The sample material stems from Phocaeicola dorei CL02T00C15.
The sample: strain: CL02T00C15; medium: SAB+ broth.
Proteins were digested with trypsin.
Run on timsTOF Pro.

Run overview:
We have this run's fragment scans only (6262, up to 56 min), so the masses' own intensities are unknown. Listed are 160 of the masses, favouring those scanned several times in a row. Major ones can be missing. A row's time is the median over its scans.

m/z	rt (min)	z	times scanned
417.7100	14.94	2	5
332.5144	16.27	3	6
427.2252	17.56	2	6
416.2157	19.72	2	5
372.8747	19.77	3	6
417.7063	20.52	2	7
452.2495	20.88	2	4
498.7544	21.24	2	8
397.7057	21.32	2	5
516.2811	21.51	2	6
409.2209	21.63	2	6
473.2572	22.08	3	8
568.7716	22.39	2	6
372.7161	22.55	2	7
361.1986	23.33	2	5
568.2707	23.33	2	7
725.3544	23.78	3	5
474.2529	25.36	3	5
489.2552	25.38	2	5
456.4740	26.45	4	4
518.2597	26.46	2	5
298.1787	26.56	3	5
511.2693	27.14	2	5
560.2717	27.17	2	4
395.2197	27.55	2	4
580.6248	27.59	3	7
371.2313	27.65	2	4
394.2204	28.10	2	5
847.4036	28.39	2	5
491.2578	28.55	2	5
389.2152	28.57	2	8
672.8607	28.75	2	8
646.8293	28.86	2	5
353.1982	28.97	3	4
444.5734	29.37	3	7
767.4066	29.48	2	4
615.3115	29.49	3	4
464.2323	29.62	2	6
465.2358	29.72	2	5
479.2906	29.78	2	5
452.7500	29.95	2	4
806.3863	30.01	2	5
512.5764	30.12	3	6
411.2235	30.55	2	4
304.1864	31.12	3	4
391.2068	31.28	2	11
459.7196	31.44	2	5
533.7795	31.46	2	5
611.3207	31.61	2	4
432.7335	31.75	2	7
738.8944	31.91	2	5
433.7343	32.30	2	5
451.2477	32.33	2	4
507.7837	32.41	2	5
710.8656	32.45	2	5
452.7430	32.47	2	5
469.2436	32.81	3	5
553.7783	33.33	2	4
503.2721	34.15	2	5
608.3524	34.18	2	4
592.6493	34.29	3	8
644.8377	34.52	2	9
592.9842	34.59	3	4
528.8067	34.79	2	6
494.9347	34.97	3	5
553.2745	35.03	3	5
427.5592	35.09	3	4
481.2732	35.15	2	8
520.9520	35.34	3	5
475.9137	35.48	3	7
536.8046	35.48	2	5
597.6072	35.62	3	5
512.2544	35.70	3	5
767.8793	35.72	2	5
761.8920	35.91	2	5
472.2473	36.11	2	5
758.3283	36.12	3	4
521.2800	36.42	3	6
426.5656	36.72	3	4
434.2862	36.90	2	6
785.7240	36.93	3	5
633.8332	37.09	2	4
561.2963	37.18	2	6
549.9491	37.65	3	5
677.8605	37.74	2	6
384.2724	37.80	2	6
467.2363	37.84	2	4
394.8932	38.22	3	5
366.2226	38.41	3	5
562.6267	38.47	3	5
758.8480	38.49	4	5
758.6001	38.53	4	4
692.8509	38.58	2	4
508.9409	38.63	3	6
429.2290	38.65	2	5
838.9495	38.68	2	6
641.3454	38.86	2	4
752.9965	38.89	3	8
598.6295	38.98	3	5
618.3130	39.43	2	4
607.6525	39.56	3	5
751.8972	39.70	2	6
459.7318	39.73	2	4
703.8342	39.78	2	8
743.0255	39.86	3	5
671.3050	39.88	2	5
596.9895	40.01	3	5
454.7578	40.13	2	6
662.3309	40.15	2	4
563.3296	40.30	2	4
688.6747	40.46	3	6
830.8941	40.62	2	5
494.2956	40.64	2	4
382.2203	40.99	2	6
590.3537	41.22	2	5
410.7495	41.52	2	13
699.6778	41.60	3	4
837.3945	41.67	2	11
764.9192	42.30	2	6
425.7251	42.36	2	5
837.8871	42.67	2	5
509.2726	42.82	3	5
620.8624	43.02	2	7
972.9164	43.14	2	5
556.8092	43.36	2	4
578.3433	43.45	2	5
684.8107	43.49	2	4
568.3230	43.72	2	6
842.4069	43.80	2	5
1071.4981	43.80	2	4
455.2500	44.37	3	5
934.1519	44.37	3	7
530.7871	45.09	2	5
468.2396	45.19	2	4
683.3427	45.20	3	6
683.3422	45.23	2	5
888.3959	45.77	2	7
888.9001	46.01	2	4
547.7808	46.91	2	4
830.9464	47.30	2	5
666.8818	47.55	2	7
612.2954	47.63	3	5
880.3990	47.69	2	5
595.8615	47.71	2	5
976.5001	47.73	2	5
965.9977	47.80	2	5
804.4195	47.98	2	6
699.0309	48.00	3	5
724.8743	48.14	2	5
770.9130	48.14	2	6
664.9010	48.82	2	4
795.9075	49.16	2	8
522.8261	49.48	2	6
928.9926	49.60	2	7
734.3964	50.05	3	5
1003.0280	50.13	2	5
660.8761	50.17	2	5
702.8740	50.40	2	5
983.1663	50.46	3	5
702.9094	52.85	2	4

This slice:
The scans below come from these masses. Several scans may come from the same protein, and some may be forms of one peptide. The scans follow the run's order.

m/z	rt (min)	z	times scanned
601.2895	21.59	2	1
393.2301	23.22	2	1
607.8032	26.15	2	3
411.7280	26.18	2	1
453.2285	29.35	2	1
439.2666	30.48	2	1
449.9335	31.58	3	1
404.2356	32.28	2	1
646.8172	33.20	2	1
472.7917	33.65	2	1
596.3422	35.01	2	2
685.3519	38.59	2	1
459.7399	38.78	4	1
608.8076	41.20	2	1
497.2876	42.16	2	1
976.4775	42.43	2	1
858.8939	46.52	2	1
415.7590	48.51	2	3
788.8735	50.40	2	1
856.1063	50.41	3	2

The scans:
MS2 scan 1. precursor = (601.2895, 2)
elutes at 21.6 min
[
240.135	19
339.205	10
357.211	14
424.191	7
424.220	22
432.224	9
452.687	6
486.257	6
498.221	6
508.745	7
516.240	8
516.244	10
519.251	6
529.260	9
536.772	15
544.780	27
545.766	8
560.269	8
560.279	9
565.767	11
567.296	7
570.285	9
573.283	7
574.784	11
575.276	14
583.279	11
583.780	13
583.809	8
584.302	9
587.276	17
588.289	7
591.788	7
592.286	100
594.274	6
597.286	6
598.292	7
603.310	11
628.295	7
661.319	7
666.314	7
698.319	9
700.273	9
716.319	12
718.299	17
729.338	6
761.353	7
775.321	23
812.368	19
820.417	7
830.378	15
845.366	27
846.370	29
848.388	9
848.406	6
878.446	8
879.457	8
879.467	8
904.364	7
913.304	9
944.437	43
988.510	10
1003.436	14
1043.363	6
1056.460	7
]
Leading candidate: EKVEEYYNK 99%
Protein: Peptidylprolyl isomerase (CE91St7_05390, A0AA37KBR4)
Peak identities: y3 (424.220); y4 (587.276); y5 (716.319); y6 (845.366); y7 (944.437); y8++ (536.772); b3 (357.211); b4 (486.257); y5-H2O (698.319); b2-H2O (240.135); b3-H2O (339.205); b5-H2O (597.286); precursor-H2O++ (592.286); y6 13C (846.370)

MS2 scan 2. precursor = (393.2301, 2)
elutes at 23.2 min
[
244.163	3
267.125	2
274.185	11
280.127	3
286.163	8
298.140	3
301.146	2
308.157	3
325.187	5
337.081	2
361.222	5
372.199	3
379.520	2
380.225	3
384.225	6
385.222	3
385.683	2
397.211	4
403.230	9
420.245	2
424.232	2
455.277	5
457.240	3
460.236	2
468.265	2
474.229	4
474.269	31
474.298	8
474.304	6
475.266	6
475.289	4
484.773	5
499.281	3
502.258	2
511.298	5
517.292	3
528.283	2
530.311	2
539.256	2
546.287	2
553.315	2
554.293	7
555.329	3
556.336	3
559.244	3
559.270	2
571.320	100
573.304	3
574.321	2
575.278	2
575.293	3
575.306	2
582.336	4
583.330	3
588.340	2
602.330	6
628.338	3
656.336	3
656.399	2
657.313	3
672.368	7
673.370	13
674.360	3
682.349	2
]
Leading candidate: ITPAEVR 99%
Protein: Peptidylprolyl isomerase (CE91St7_05390, A0AA37KBR4)
Peak identities: y2 (274.185); y3 (403.230); y4 (474.269); y5 (571.320); y5++ (286.163); y6 (672.368); y3-H2O (385.222); y4-NH3 (457.240); y5-H2O (553.315); y5-NH3 (554.293); precursor-H2O++ (384.225); PAE-H2O internal (280.127); PAE internal (298.140)

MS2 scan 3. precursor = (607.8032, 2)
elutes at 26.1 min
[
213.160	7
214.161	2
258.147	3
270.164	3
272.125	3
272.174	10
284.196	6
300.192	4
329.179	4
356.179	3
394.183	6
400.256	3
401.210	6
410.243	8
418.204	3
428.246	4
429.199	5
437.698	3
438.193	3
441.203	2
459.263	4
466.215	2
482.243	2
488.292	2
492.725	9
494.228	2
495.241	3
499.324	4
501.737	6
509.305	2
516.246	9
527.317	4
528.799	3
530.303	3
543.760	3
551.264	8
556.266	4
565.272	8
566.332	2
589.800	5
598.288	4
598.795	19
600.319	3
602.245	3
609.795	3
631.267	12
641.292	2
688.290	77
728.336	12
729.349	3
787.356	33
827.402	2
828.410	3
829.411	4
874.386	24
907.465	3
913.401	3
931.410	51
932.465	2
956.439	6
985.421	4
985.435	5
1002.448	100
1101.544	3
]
Leading candidate: LVAGSVGDDEPR 99%
Protein: Histidine decarboxylase (CE91St7_03630, A0A076J249)
Peak identities: y2 (272.174); y3 (401.210); y4 (516.246); y5 (631.267); y6 (688.290); y7 (787.356); y7++ (394.183); y8 (874.386); y8++ (437.698); y9 (931.410); y9++ (466.215); y10 (1002.448); y10++ (501.737); y11++ (551.264); b2 (213.160); b3 (284.196); b5 (428.246); b6 (527.317); y9-H2O (913.401); y10-NH3 (985.421); y10-H2O++ (492.725); b5-H2O (410.243); b6-H2O (509.305); b7-H2O (566.332); a5 (400.256); a6 (499.324); precursor-H2O++ (598.795); VGD internal (272.125)
Apparently also in the isolation window: EKEVYFNER/2 at m/z 607.30, with b2 (258.147); y3 (418.204); y4 (565.272); y5 (728.336); y6 (827.402)

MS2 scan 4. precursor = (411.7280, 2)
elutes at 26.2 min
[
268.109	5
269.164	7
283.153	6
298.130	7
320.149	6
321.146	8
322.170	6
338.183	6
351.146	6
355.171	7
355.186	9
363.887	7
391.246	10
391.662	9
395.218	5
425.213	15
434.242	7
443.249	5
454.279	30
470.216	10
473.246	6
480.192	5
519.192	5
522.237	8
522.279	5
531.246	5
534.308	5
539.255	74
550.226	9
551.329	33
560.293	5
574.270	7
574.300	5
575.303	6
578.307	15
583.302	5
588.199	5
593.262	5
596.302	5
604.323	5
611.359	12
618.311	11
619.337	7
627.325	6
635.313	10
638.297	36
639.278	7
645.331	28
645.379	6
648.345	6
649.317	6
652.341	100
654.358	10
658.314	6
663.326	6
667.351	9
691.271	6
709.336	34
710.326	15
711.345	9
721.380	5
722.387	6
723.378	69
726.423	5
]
Leading candidate: VALNSYR 99%
Protein: Bifunctional metallophosphatase/5'-nucleotidase (QNN11_10980, A0AA95HYB3)
Peak identities: y2 (338.183); y3 (425.213); y4 (539.255); y5 (652.341); y6 (723.378); y4-NH3 (522.237); y5-NH3 (635.313)

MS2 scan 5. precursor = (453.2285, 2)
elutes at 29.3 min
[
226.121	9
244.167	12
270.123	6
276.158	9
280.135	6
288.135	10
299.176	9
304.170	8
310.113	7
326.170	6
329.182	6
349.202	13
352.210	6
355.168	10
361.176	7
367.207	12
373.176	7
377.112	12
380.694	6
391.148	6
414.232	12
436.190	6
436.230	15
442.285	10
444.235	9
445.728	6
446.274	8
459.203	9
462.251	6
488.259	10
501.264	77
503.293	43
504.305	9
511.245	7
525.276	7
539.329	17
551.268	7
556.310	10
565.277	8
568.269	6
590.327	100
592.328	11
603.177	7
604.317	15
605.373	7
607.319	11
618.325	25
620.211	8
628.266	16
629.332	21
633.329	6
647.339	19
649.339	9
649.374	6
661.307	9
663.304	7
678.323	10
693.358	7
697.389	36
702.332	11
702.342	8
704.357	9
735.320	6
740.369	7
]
Leading candidate: EWSGSLAR 70%; else something else 30%
Protein: Bifunctional metallophosphatase/5'-nucleotidase (QNN11_10980, A0AA95HYB3), if the peptide is right
Peak identities: y4 (446.274); y5 (503.293); y6 (590.327); a2 (288.135)

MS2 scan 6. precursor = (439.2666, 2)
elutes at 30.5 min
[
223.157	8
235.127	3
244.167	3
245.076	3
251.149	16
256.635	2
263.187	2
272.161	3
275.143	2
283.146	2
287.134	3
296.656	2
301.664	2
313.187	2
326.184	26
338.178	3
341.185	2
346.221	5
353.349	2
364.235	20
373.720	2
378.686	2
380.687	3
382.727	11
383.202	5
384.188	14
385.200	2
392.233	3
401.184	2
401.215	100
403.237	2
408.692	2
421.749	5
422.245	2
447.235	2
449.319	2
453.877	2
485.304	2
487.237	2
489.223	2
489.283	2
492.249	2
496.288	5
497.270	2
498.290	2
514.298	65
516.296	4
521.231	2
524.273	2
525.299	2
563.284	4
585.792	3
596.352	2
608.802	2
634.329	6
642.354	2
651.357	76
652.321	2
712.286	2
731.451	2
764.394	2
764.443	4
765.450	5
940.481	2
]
Leading candidate: LLHIPER 99%
Protein: Small ribosomal subunit protein uS4 (rpsD, A0A076J168)
Peak identities: y3 (401.215); y4 (514.298); y5 (651.357); y5++ (326.184); y6 (764.443); y6++ (382.727); b3 (364.235); y2-NH3 (287.134); y3-H2O (383.202); y3-NH3 (384.188); y4-H2O (496.288); y4-NH3 (497.270); y5-NH3 (634.329); y6-H2O++ (373.720); b3-H2O (346.221); LH-CO internal (223.157); LH internal (251.149)

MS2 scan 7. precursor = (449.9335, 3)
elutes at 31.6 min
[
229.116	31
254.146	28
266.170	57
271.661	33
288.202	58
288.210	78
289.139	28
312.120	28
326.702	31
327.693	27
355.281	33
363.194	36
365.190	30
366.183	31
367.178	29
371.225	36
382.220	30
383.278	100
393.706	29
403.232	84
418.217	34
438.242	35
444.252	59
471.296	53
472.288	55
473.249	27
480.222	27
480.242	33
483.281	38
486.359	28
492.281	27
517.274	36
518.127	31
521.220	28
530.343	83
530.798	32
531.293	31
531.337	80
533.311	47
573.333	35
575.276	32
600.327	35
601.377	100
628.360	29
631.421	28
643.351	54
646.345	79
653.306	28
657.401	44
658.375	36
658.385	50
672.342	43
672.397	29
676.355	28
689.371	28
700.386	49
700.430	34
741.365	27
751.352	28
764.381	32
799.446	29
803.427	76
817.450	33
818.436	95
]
Leading candidate: RIIFATDKDLR 99%
Protein: Bifunctional metallophosphatase/5'-nucleotidase (QNN11_10980, A0AA95HYB3)
Peak identities: y2 (288.202); y3 (403.232); y4++ (266.170); y5 (646.345); y7 (818.436); b3 (383.278); b4 (530.343); b5 (601.377); b7 (817.450); b9++ (530.798); y9-NH3++ (531.293); b7-H2O (799.446); a3 (355.281); precursor-NH3+++ (444.252)

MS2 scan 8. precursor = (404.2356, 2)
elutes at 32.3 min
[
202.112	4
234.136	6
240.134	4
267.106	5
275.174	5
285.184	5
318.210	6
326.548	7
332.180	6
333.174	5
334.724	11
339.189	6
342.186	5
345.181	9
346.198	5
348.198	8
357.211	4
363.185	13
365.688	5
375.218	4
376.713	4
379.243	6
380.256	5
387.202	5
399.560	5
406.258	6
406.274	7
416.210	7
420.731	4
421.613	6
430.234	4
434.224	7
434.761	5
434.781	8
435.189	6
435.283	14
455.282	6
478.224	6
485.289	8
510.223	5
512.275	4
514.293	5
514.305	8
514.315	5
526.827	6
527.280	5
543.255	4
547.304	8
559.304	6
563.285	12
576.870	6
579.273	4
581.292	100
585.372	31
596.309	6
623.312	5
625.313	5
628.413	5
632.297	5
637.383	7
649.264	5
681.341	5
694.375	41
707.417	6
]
Leading candidate: IIFATDK 80%; else something else 20%
Protein: Bifunctional metallophosphatase/5'-nucleotidase (QNN11_10980, A0AA95HYB3), if the peptide is right
Peak identities: y3 (363.185); y4 (434.224); y5 (581.292); y6 (694.375); y3-H2O (345.181); y4-H2O (416.210); y5-H2O (563.285); FATD internal (435.189)

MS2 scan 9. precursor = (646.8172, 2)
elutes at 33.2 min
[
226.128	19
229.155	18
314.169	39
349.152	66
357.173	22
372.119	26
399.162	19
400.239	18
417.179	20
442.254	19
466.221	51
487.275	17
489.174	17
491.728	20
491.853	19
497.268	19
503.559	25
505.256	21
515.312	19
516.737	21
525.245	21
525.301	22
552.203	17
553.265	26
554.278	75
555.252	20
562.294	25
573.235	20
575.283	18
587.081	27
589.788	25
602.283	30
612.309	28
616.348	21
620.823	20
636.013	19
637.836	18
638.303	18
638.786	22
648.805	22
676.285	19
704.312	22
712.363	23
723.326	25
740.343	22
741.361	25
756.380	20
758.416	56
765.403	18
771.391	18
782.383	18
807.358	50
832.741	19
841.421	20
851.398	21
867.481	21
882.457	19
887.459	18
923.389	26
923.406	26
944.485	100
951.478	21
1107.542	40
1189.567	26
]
Leading candidate: NAYGEIDNLQR 99%
Protein: Aspartokinase (RVH45_23380, A0AAE4LX74)
Peak identities: y6 (758.416); y7 (887.459); y8 (944.485); y9 (1107.542); y9++ (554.278); y10++ (589.788); b3 (349.152); y5-H2O++ (314.169); precursor-NH3++ (638.303)

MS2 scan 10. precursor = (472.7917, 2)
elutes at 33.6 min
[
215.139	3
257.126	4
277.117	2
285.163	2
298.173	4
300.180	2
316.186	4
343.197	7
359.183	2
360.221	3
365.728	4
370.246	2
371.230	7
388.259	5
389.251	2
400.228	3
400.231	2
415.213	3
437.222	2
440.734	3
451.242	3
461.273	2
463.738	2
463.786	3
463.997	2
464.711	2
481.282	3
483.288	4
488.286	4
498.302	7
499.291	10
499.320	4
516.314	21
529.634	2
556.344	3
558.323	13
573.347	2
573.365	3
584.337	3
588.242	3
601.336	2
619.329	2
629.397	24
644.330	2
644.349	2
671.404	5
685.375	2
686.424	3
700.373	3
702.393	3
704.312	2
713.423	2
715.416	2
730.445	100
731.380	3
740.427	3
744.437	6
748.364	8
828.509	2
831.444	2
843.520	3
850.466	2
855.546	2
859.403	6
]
Leading candidate: TITIQQIK 99%
Protein: Glutaminase (glsA, A0A6L3IPT6)
Peak identities: y3 (388.259); y4 (516.314); y5 (629.397); y6 (730.445); y6++ (365.728); y7 (843.520); b2 (215.139); b3 (316.186); y3-H2O (370.246); y3-NH3 (371.230); y4-H2O (498.302); y4-NH3 (499.291); y6-NH3 (713.423); b3-H2O (298.173); precursor-H2O++ (463.786); QQ internal (257.126); TIQ internal (343.197); IQQI internal (483.288)

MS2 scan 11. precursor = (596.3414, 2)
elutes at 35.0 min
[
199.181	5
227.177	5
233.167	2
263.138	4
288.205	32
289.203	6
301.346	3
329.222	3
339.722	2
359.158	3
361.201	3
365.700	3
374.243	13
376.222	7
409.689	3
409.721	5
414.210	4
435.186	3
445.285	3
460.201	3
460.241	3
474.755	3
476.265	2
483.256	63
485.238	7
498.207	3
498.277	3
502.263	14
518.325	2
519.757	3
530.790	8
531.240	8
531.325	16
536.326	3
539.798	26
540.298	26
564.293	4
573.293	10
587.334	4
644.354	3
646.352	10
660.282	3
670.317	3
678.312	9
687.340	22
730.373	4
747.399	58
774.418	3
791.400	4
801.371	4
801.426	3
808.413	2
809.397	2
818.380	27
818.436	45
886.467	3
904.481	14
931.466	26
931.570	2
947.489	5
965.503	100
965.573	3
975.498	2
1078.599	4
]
Compared with scan 7, the neutral mass is about 156.11 Da lighter. Shared peaks include scan 7's y2, y5 and y7. Moved by the same mass: that scan's b4 to 374.243 (b3 here).
Leading candidate: IIFATDKDLR 99%
Protein: Bifunctional metallophosphatase/5'-nucleotidase (QNN11_10980, A0AA95HYB3)
Peak identities: y2 (288.205); y4 (531.325); y5 (646.352); y6 (747.399); y7 (818.436); y7++ (409.721); y8 (965.503); y8++ (483.256); y9 (1078.599); y9++ (539.798); b2 (227.177); b3 (374.243); b4 (445.285); b8 (904.481); y6-NH3 (730.373); y8-H2O (947.489); y9-H2O++ (530.790); b8-H2O (886.467); a2 (199.181); precursor-H2O++ (587.334); DKD internal (359.158); FATD internal (435.186); TDKD internal (460.201); y9++ 13C (540.298)

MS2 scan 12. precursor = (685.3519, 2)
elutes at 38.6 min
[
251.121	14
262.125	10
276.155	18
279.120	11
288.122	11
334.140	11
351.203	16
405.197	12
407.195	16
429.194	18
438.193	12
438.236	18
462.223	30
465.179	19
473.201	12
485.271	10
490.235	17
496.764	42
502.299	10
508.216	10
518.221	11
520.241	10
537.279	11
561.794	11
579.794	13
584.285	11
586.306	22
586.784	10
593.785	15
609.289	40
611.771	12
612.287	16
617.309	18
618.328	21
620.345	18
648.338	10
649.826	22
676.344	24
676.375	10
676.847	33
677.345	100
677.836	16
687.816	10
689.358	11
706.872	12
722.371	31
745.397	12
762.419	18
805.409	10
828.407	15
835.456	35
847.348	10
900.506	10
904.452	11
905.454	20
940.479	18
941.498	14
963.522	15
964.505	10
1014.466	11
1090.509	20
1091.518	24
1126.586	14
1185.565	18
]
Leading candidate: KDYQLLFGEEK 99%
Protein: Bifunctional metallophosphatase/5'-nucleotidase (QNN11_10980, A0AA95HYB3)
Peak identities: y2 (276.155); y3 (405.197); y4 (462.223); y5 (609.289); y6 (722.371); y7 (835.456); y8 (963.522); y9 (1126.586); b3 (407.195); b5 (648.338); b4-NH3 (518.221); a5 (620.345); precursor-H2O++ (676.344); precursor-NH3++ (676.847); FGE internal (334.140); DYQL internal (520.241)

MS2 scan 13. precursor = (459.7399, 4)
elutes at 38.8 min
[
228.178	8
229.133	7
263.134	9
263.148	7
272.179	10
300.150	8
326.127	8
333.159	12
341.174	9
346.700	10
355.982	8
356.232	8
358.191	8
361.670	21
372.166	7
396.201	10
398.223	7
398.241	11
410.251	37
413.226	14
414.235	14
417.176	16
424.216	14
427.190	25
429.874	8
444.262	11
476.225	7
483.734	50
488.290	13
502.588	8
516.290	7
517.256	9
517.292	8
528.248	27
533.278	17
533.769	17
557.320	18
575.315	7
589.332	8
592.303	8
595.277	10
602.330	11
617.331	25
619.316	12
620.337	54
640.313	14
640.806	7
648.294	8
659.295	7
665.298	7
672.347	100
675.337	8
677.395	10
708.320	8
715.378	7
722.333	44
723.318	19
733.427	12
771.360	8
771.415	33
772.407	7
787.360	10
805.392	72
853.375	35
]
Leading candidate: RVPGFDVVLMGHDHTR 99%
Protein: Bifunctional metallophosphatase/5'-nucleotidase (QNN11_10980, A0AA95HYB3)
Peak identities: y3 (413.226); y4 (528.248); y5++ (333.159); y6 (722.333); y6++ (361.670); y7 (853.375); y7++ (427.190); y8++ (483.734); y11++ (640.313); b4 (410.251); b5 (557.320); b6 (672.347); b7 (771.415); y3-NH3 (396.201); MGH internal (326.127); PGFD internal (417.176)

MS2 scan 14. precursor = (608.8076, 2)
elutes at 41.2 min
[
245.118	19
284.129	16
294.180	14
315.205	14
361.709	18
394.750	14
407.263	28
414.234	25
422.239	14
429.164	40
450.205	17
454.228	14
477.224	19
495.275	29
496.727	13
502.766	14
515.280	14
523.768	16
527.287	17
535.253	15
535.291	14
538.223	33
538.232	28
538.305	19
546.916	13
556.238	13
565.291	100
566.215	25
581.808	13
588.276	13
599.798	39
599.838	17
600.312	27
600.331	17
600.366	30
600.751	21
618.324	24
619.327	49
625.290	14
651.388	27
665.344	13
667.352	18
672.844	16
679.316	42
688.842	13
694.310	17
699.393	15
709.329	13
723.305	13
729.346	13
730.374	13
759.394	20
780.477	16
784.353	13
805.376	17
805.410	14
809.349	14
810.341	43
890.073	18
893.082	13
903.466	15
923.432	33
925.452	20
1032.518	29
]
Leading candidate: SPEDHLMLFK 99%
Protein: Bifunctional metallophosphatase/5'-nucleotidase (QNN11_10980, A0AA95HYB3)
Peak identities: y2 (294.180); y3 (407.263); y4 (538.305); y5 (651.388); y7 (903.466); y8 (1032.518); y9++ (565.291); b4 (429.164); b5 (566.215); b6 (679.316); b7 (810.341); b8 (923.432); a5 (538.223); precursor-H2O++ (599.798); HLML internal (495.275)

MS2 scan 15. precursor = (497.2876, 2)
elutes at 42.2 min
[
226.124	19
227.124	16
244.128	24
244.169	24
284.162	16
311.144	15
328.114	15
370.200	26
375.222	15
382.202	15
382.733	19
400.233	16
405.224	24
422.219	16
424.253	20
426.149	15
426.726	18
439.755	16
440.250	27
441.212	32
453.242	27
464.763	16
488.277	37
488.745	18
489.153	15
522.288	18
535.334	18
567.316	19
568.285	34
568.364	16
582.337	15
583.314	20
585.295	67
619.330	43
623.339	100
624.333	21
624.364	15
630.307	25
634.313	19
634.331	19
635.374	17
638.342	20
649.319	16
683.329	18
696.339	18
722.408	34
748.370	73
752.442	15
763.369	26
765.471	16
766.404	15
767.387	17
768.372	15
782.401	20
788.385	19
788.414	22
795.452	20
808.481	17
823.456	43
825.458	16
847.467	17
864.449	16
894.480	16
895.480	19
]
Leading candidate: GLTVTFIDK 99%
Protein: Dipeptidyl-peptidase (F2Z07_15610, A0A413GF63)
Peak identities: y3 (375.222); y4 (522.288); y5 (623.339); y6 (722.408); y7 (823.456); b8 (847.467); y2-H2O (244.128); a3 (244.169); precursor-H2O++ (488.277)

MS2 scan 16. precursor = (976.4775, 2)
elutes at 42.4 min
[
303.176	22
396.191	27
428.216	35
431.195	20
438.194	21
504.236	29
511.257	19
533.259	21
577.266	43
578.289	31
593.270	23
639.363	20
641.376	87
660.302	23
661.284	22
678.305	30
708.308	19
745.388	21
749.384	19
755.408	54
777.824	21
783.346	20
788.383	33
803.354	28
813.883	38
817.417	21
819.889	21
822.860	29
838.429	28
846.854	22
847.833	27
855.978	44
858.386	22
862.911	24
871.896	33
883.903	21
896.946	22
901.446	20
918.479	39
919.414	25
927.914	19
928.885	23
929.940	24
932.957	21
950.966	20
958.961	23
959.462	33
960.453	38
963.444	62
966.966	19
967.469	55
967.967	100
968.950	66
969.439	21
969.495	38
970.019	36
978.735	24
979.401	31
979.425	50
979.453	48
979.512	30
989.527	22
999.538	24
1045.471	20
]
Leading candidate: NYEGLTGDIAYNPQLQR 90%
Protein: Dipeptidyl-peptidase (F2Z07_15610, A0A413GF63)
Peak identities: y2 (303.176); y5 (641.376); y6 (755.408); y7 (918.479); y8 (989.527); b5 (577.266); b6 (678.305); b9 (963.444); y7-NH3 (901.446); b6-H2O (660.302); b6-NH3 (661.284); precursor-H2O++ (967.469); precursor-NH3++ (967.967)

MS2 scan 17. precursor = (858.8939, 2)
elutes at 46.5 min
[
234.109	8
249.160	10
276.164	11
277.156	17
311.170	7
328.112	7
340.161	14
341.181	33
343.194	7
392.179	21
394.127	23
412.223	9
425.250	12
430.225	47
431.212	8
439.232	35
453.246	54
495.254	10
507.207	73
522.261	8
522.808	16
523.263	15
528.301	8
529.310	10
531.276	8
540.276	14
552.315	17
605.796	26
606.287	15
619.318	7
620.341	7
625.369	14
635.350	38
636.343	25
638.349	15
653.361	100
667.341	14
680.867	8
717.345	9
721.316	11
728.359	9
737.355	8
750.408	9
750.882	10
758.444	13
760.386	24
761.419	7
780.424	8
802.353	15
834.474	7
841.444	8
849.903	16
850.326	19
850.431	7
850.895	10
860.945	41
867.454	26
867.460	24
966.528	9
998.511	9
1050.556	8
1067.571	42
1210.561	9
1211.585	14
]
Leading candidate: IYDDPDMSLDLYTR 99%
Protein: Glutaminase (glsA, A0A6L3IPT6)
Peak identities: y2 (276.164); y3 (439.232); y4 (552.315); y5 (667.341); y6 (780.424); y7 (867.454); y8 (998.511); y10 (1210.561); y10++ (605.796); y13++ (802.353); b2 (277.156); b3 (392.179); b4 (507.207); b7 (850.326); y7-NH3 (850.431); a2 (249.160); precursor-H2O++ (849.903); DDP internal (328.112); YDD internal (394.127)

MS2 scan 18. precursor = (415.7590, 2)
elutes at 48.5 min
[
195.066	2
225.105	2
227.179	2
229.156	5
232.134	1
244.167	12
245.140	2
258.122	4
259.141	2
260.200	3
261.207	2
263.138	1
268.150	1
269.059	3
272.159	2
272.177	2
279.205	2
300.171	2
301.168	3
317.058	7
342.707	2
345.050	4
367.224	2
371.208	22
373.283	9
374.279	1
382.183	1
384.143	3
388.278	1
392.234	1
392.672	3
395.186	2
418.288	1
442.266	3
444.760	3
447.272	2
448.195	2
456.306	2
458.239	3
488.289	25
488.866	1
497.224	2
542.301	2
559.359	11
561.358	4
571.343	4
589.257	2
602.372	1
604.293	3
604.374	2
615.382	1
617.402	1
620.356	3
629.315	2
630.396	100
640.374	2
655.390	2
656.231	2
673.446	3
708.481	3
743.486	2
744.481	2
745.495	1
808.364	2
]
Leading candidate: SIAWLLK 98%
Protein: Glutaminase (glsA, A0A6L3IPT6)
Peak identities: y2 (260.200); y3 (373.283); y4 (559.359); y5 (630.396); y6 (743.486); b3 (272.159); b4 (458.239); a3 (244.167); AW internal (258.122); WL-CO internal (272.177); WL internal (300.171); IAW internal (371.208)

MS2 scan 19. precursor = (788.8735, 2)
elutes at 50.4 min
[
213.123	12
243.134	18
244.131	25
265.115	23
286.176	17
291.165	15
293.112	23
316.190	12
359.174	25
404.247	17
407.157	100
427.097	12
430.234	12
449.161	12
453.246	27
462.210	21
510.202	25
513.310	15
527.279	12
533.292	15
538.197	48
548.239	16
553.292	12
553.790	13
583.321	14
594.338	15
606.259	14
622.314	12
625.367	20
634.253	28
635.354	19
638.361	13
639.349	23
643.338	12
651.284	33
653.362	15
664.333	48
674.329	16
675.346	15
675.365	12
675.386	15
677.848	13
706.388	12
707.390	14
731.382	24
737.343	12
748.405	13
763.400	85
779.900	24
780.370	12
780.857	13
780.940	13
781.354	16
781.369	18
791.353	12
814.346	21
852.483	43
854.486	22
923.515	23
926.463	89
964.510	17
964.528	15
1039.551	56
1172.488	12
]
Leading candidate: YENMLYVMELSGK 99%
Protein: Bifunctional metallophosphatase/5'-nucleotidase (QNN11_10980, A0AA95HYB3)
Peak identities: y3 (291.165); y4 (404.247); y5 (533.292); y6 (664.333); y7 (763.400); y8 (926.463); y9 (1039.551); b2 (293.112); b3 (407.157); b4 (538.197); b5 (651.284); b6 (814.346); b5-NH3 (634.253); a2 (265.115); a4 (510.202); precursor-NH3++ (780.370); EL internal (243.134); NML internal (359.174)

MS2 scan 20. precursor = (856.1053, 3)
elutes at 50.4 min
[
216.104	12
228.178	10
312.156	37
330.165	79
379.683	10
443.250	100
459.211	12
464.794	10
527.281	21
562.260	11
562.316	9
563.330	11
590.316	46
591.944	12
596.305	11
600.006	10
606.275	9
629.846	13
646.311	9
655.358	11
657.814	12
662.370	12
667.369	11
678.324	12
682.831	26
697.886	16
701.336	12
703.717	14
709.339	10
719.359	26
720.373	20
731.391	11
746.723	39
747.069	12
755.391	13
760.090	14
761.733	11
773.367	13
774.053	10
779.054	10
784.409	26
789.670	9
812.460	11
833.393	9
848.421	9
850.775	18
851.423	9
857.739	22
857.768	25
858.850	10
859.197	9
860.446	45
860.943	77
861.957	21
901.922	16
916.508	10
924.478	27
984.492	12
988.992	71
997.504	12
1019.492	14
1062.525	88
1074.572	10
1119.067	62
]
Leading candidate: DTILFEQPLDAADDKVTVYDLGK 60%; else something else 40%
Protein: Histidine decarboxylase (CE91St7_03630, A0A076J249), if the peptide is right
Peak identities: y16++ (860.446); y17++ (924.478); y18++ (988.992); y19++ (1062.525); y20++ (1119.067); b3 (330.165); b4 (443.250); b5 (590.316); b6 (719.359); b3-H2O (312.156); y16++ 13C (860.943)

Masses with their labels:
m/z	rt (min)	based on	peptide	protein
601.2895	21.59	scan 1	EKVEEYYNK	Peptidylprolyl isomerase (A0AA37KBR4)
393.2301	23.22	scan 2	ITPAEVR	Peptidylprolyl isomerase (A0AA37KBR4)
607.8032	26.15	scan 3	LVAGSVGDDEPR	Histidine decarboxylase (A0A076J249)
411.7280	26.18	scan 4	VALNSYR	Bifunctional metallophosphatase/5'-nucleotidase (A0AA95HYB3)
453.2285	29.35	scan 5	EWSGSLAR (uncertain)	Bifunctional metallophosphatase/5'-nucleotidase (A0AA95HYB3), if the peptide is right
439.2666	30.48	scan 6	LLHIPER	rpsD
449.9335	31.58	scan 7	RIIFATDKDLR	Bifunctional metallophosphatase/5'-nucleotidase (A0AA95HYB3)
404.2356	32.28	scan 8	IIFATDK (uncertain)	Bifunctional metallophosphatase/5'-nucleotidase (A0AA95HYB3), if the peptide is right
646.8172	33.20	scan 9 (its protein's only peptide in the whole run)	NAYGEIDNLQR	Aspartokinase (A0AAE4LX74) (rests on one peptide)
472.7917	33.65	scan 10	TITIQQIK	glsA
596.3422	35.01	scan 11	IIFATDKDLR	Bifunctional metallophosphatase/5'-nucleotidase (A0AA95HYB3)
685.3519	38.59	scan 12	KDYQLLFGEEK	Bifunctional metallophosphatase/5'-nucleotidase (A0AA95HYB3)
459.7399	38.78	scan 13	RVPGFDVVLMGHDHTR	Bifunctional metallophosphatase/5'-nucleotidase (A0AA95HYB3)
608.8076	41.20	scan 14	SPEDHLMLFK	Bifunctional metallophosphatase/5'-nucleotidase (A0AA95HYB3)
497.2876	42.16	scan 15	GLTVTFIDK	Dipeptidyl-peptidase (A0A413GF63)
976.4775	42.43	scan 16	NYEGLTGDIAYNPQLQR	Dipeptidyl-peptidase (A0A413GF63)
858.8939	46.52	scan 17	IYDDPDMSLDLYTR	glsA
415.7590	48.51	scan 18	SIAWLLK	glsA
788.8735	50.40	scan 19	YENMLYVMELSGK	Bifunctional metallophosphatase/5'-nucleotidase (A0AA95HYB3)
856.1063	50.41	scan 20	DTILFEQPLDAADDKVTVYDLGK (uncertain)	Histidine decarboxylase (A0A076J249), if the peptide is right

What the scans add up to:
- Scans 1 and 2: 2 peptides of Peptidylprolyl isomerase (CE91St7_05390, A0AA37KBR4). These scans cover residues 113-121 and 153-159 of its 456 residues.
- Scans 4, 7, 11, 12, 13, 14 and 19: 7 peptides of Bifunctional metallophosphatase/5'-nucleotidase (QNN11_10980, A0AA95HYB3). These scans cover residues 242-257, 399-411, 430-439, 496-502, 524-534 and 569-579 of its 580 residues. Scans 5 and 8 may belong here too.
- Scans 10, 17 and 18: 3 peptides of Glutaminase (glsA, A0A6L3IPT6). These scans cover residues 4-11, 174-180 and 185-198 of its 320 residues.
- Scans 15 and 16: 2 peptides of Dipeptidyl-peptidase (F2Z07_15610, A0A413GF63). These scans cover residues 118-126 and 682-698 of its 728 residues.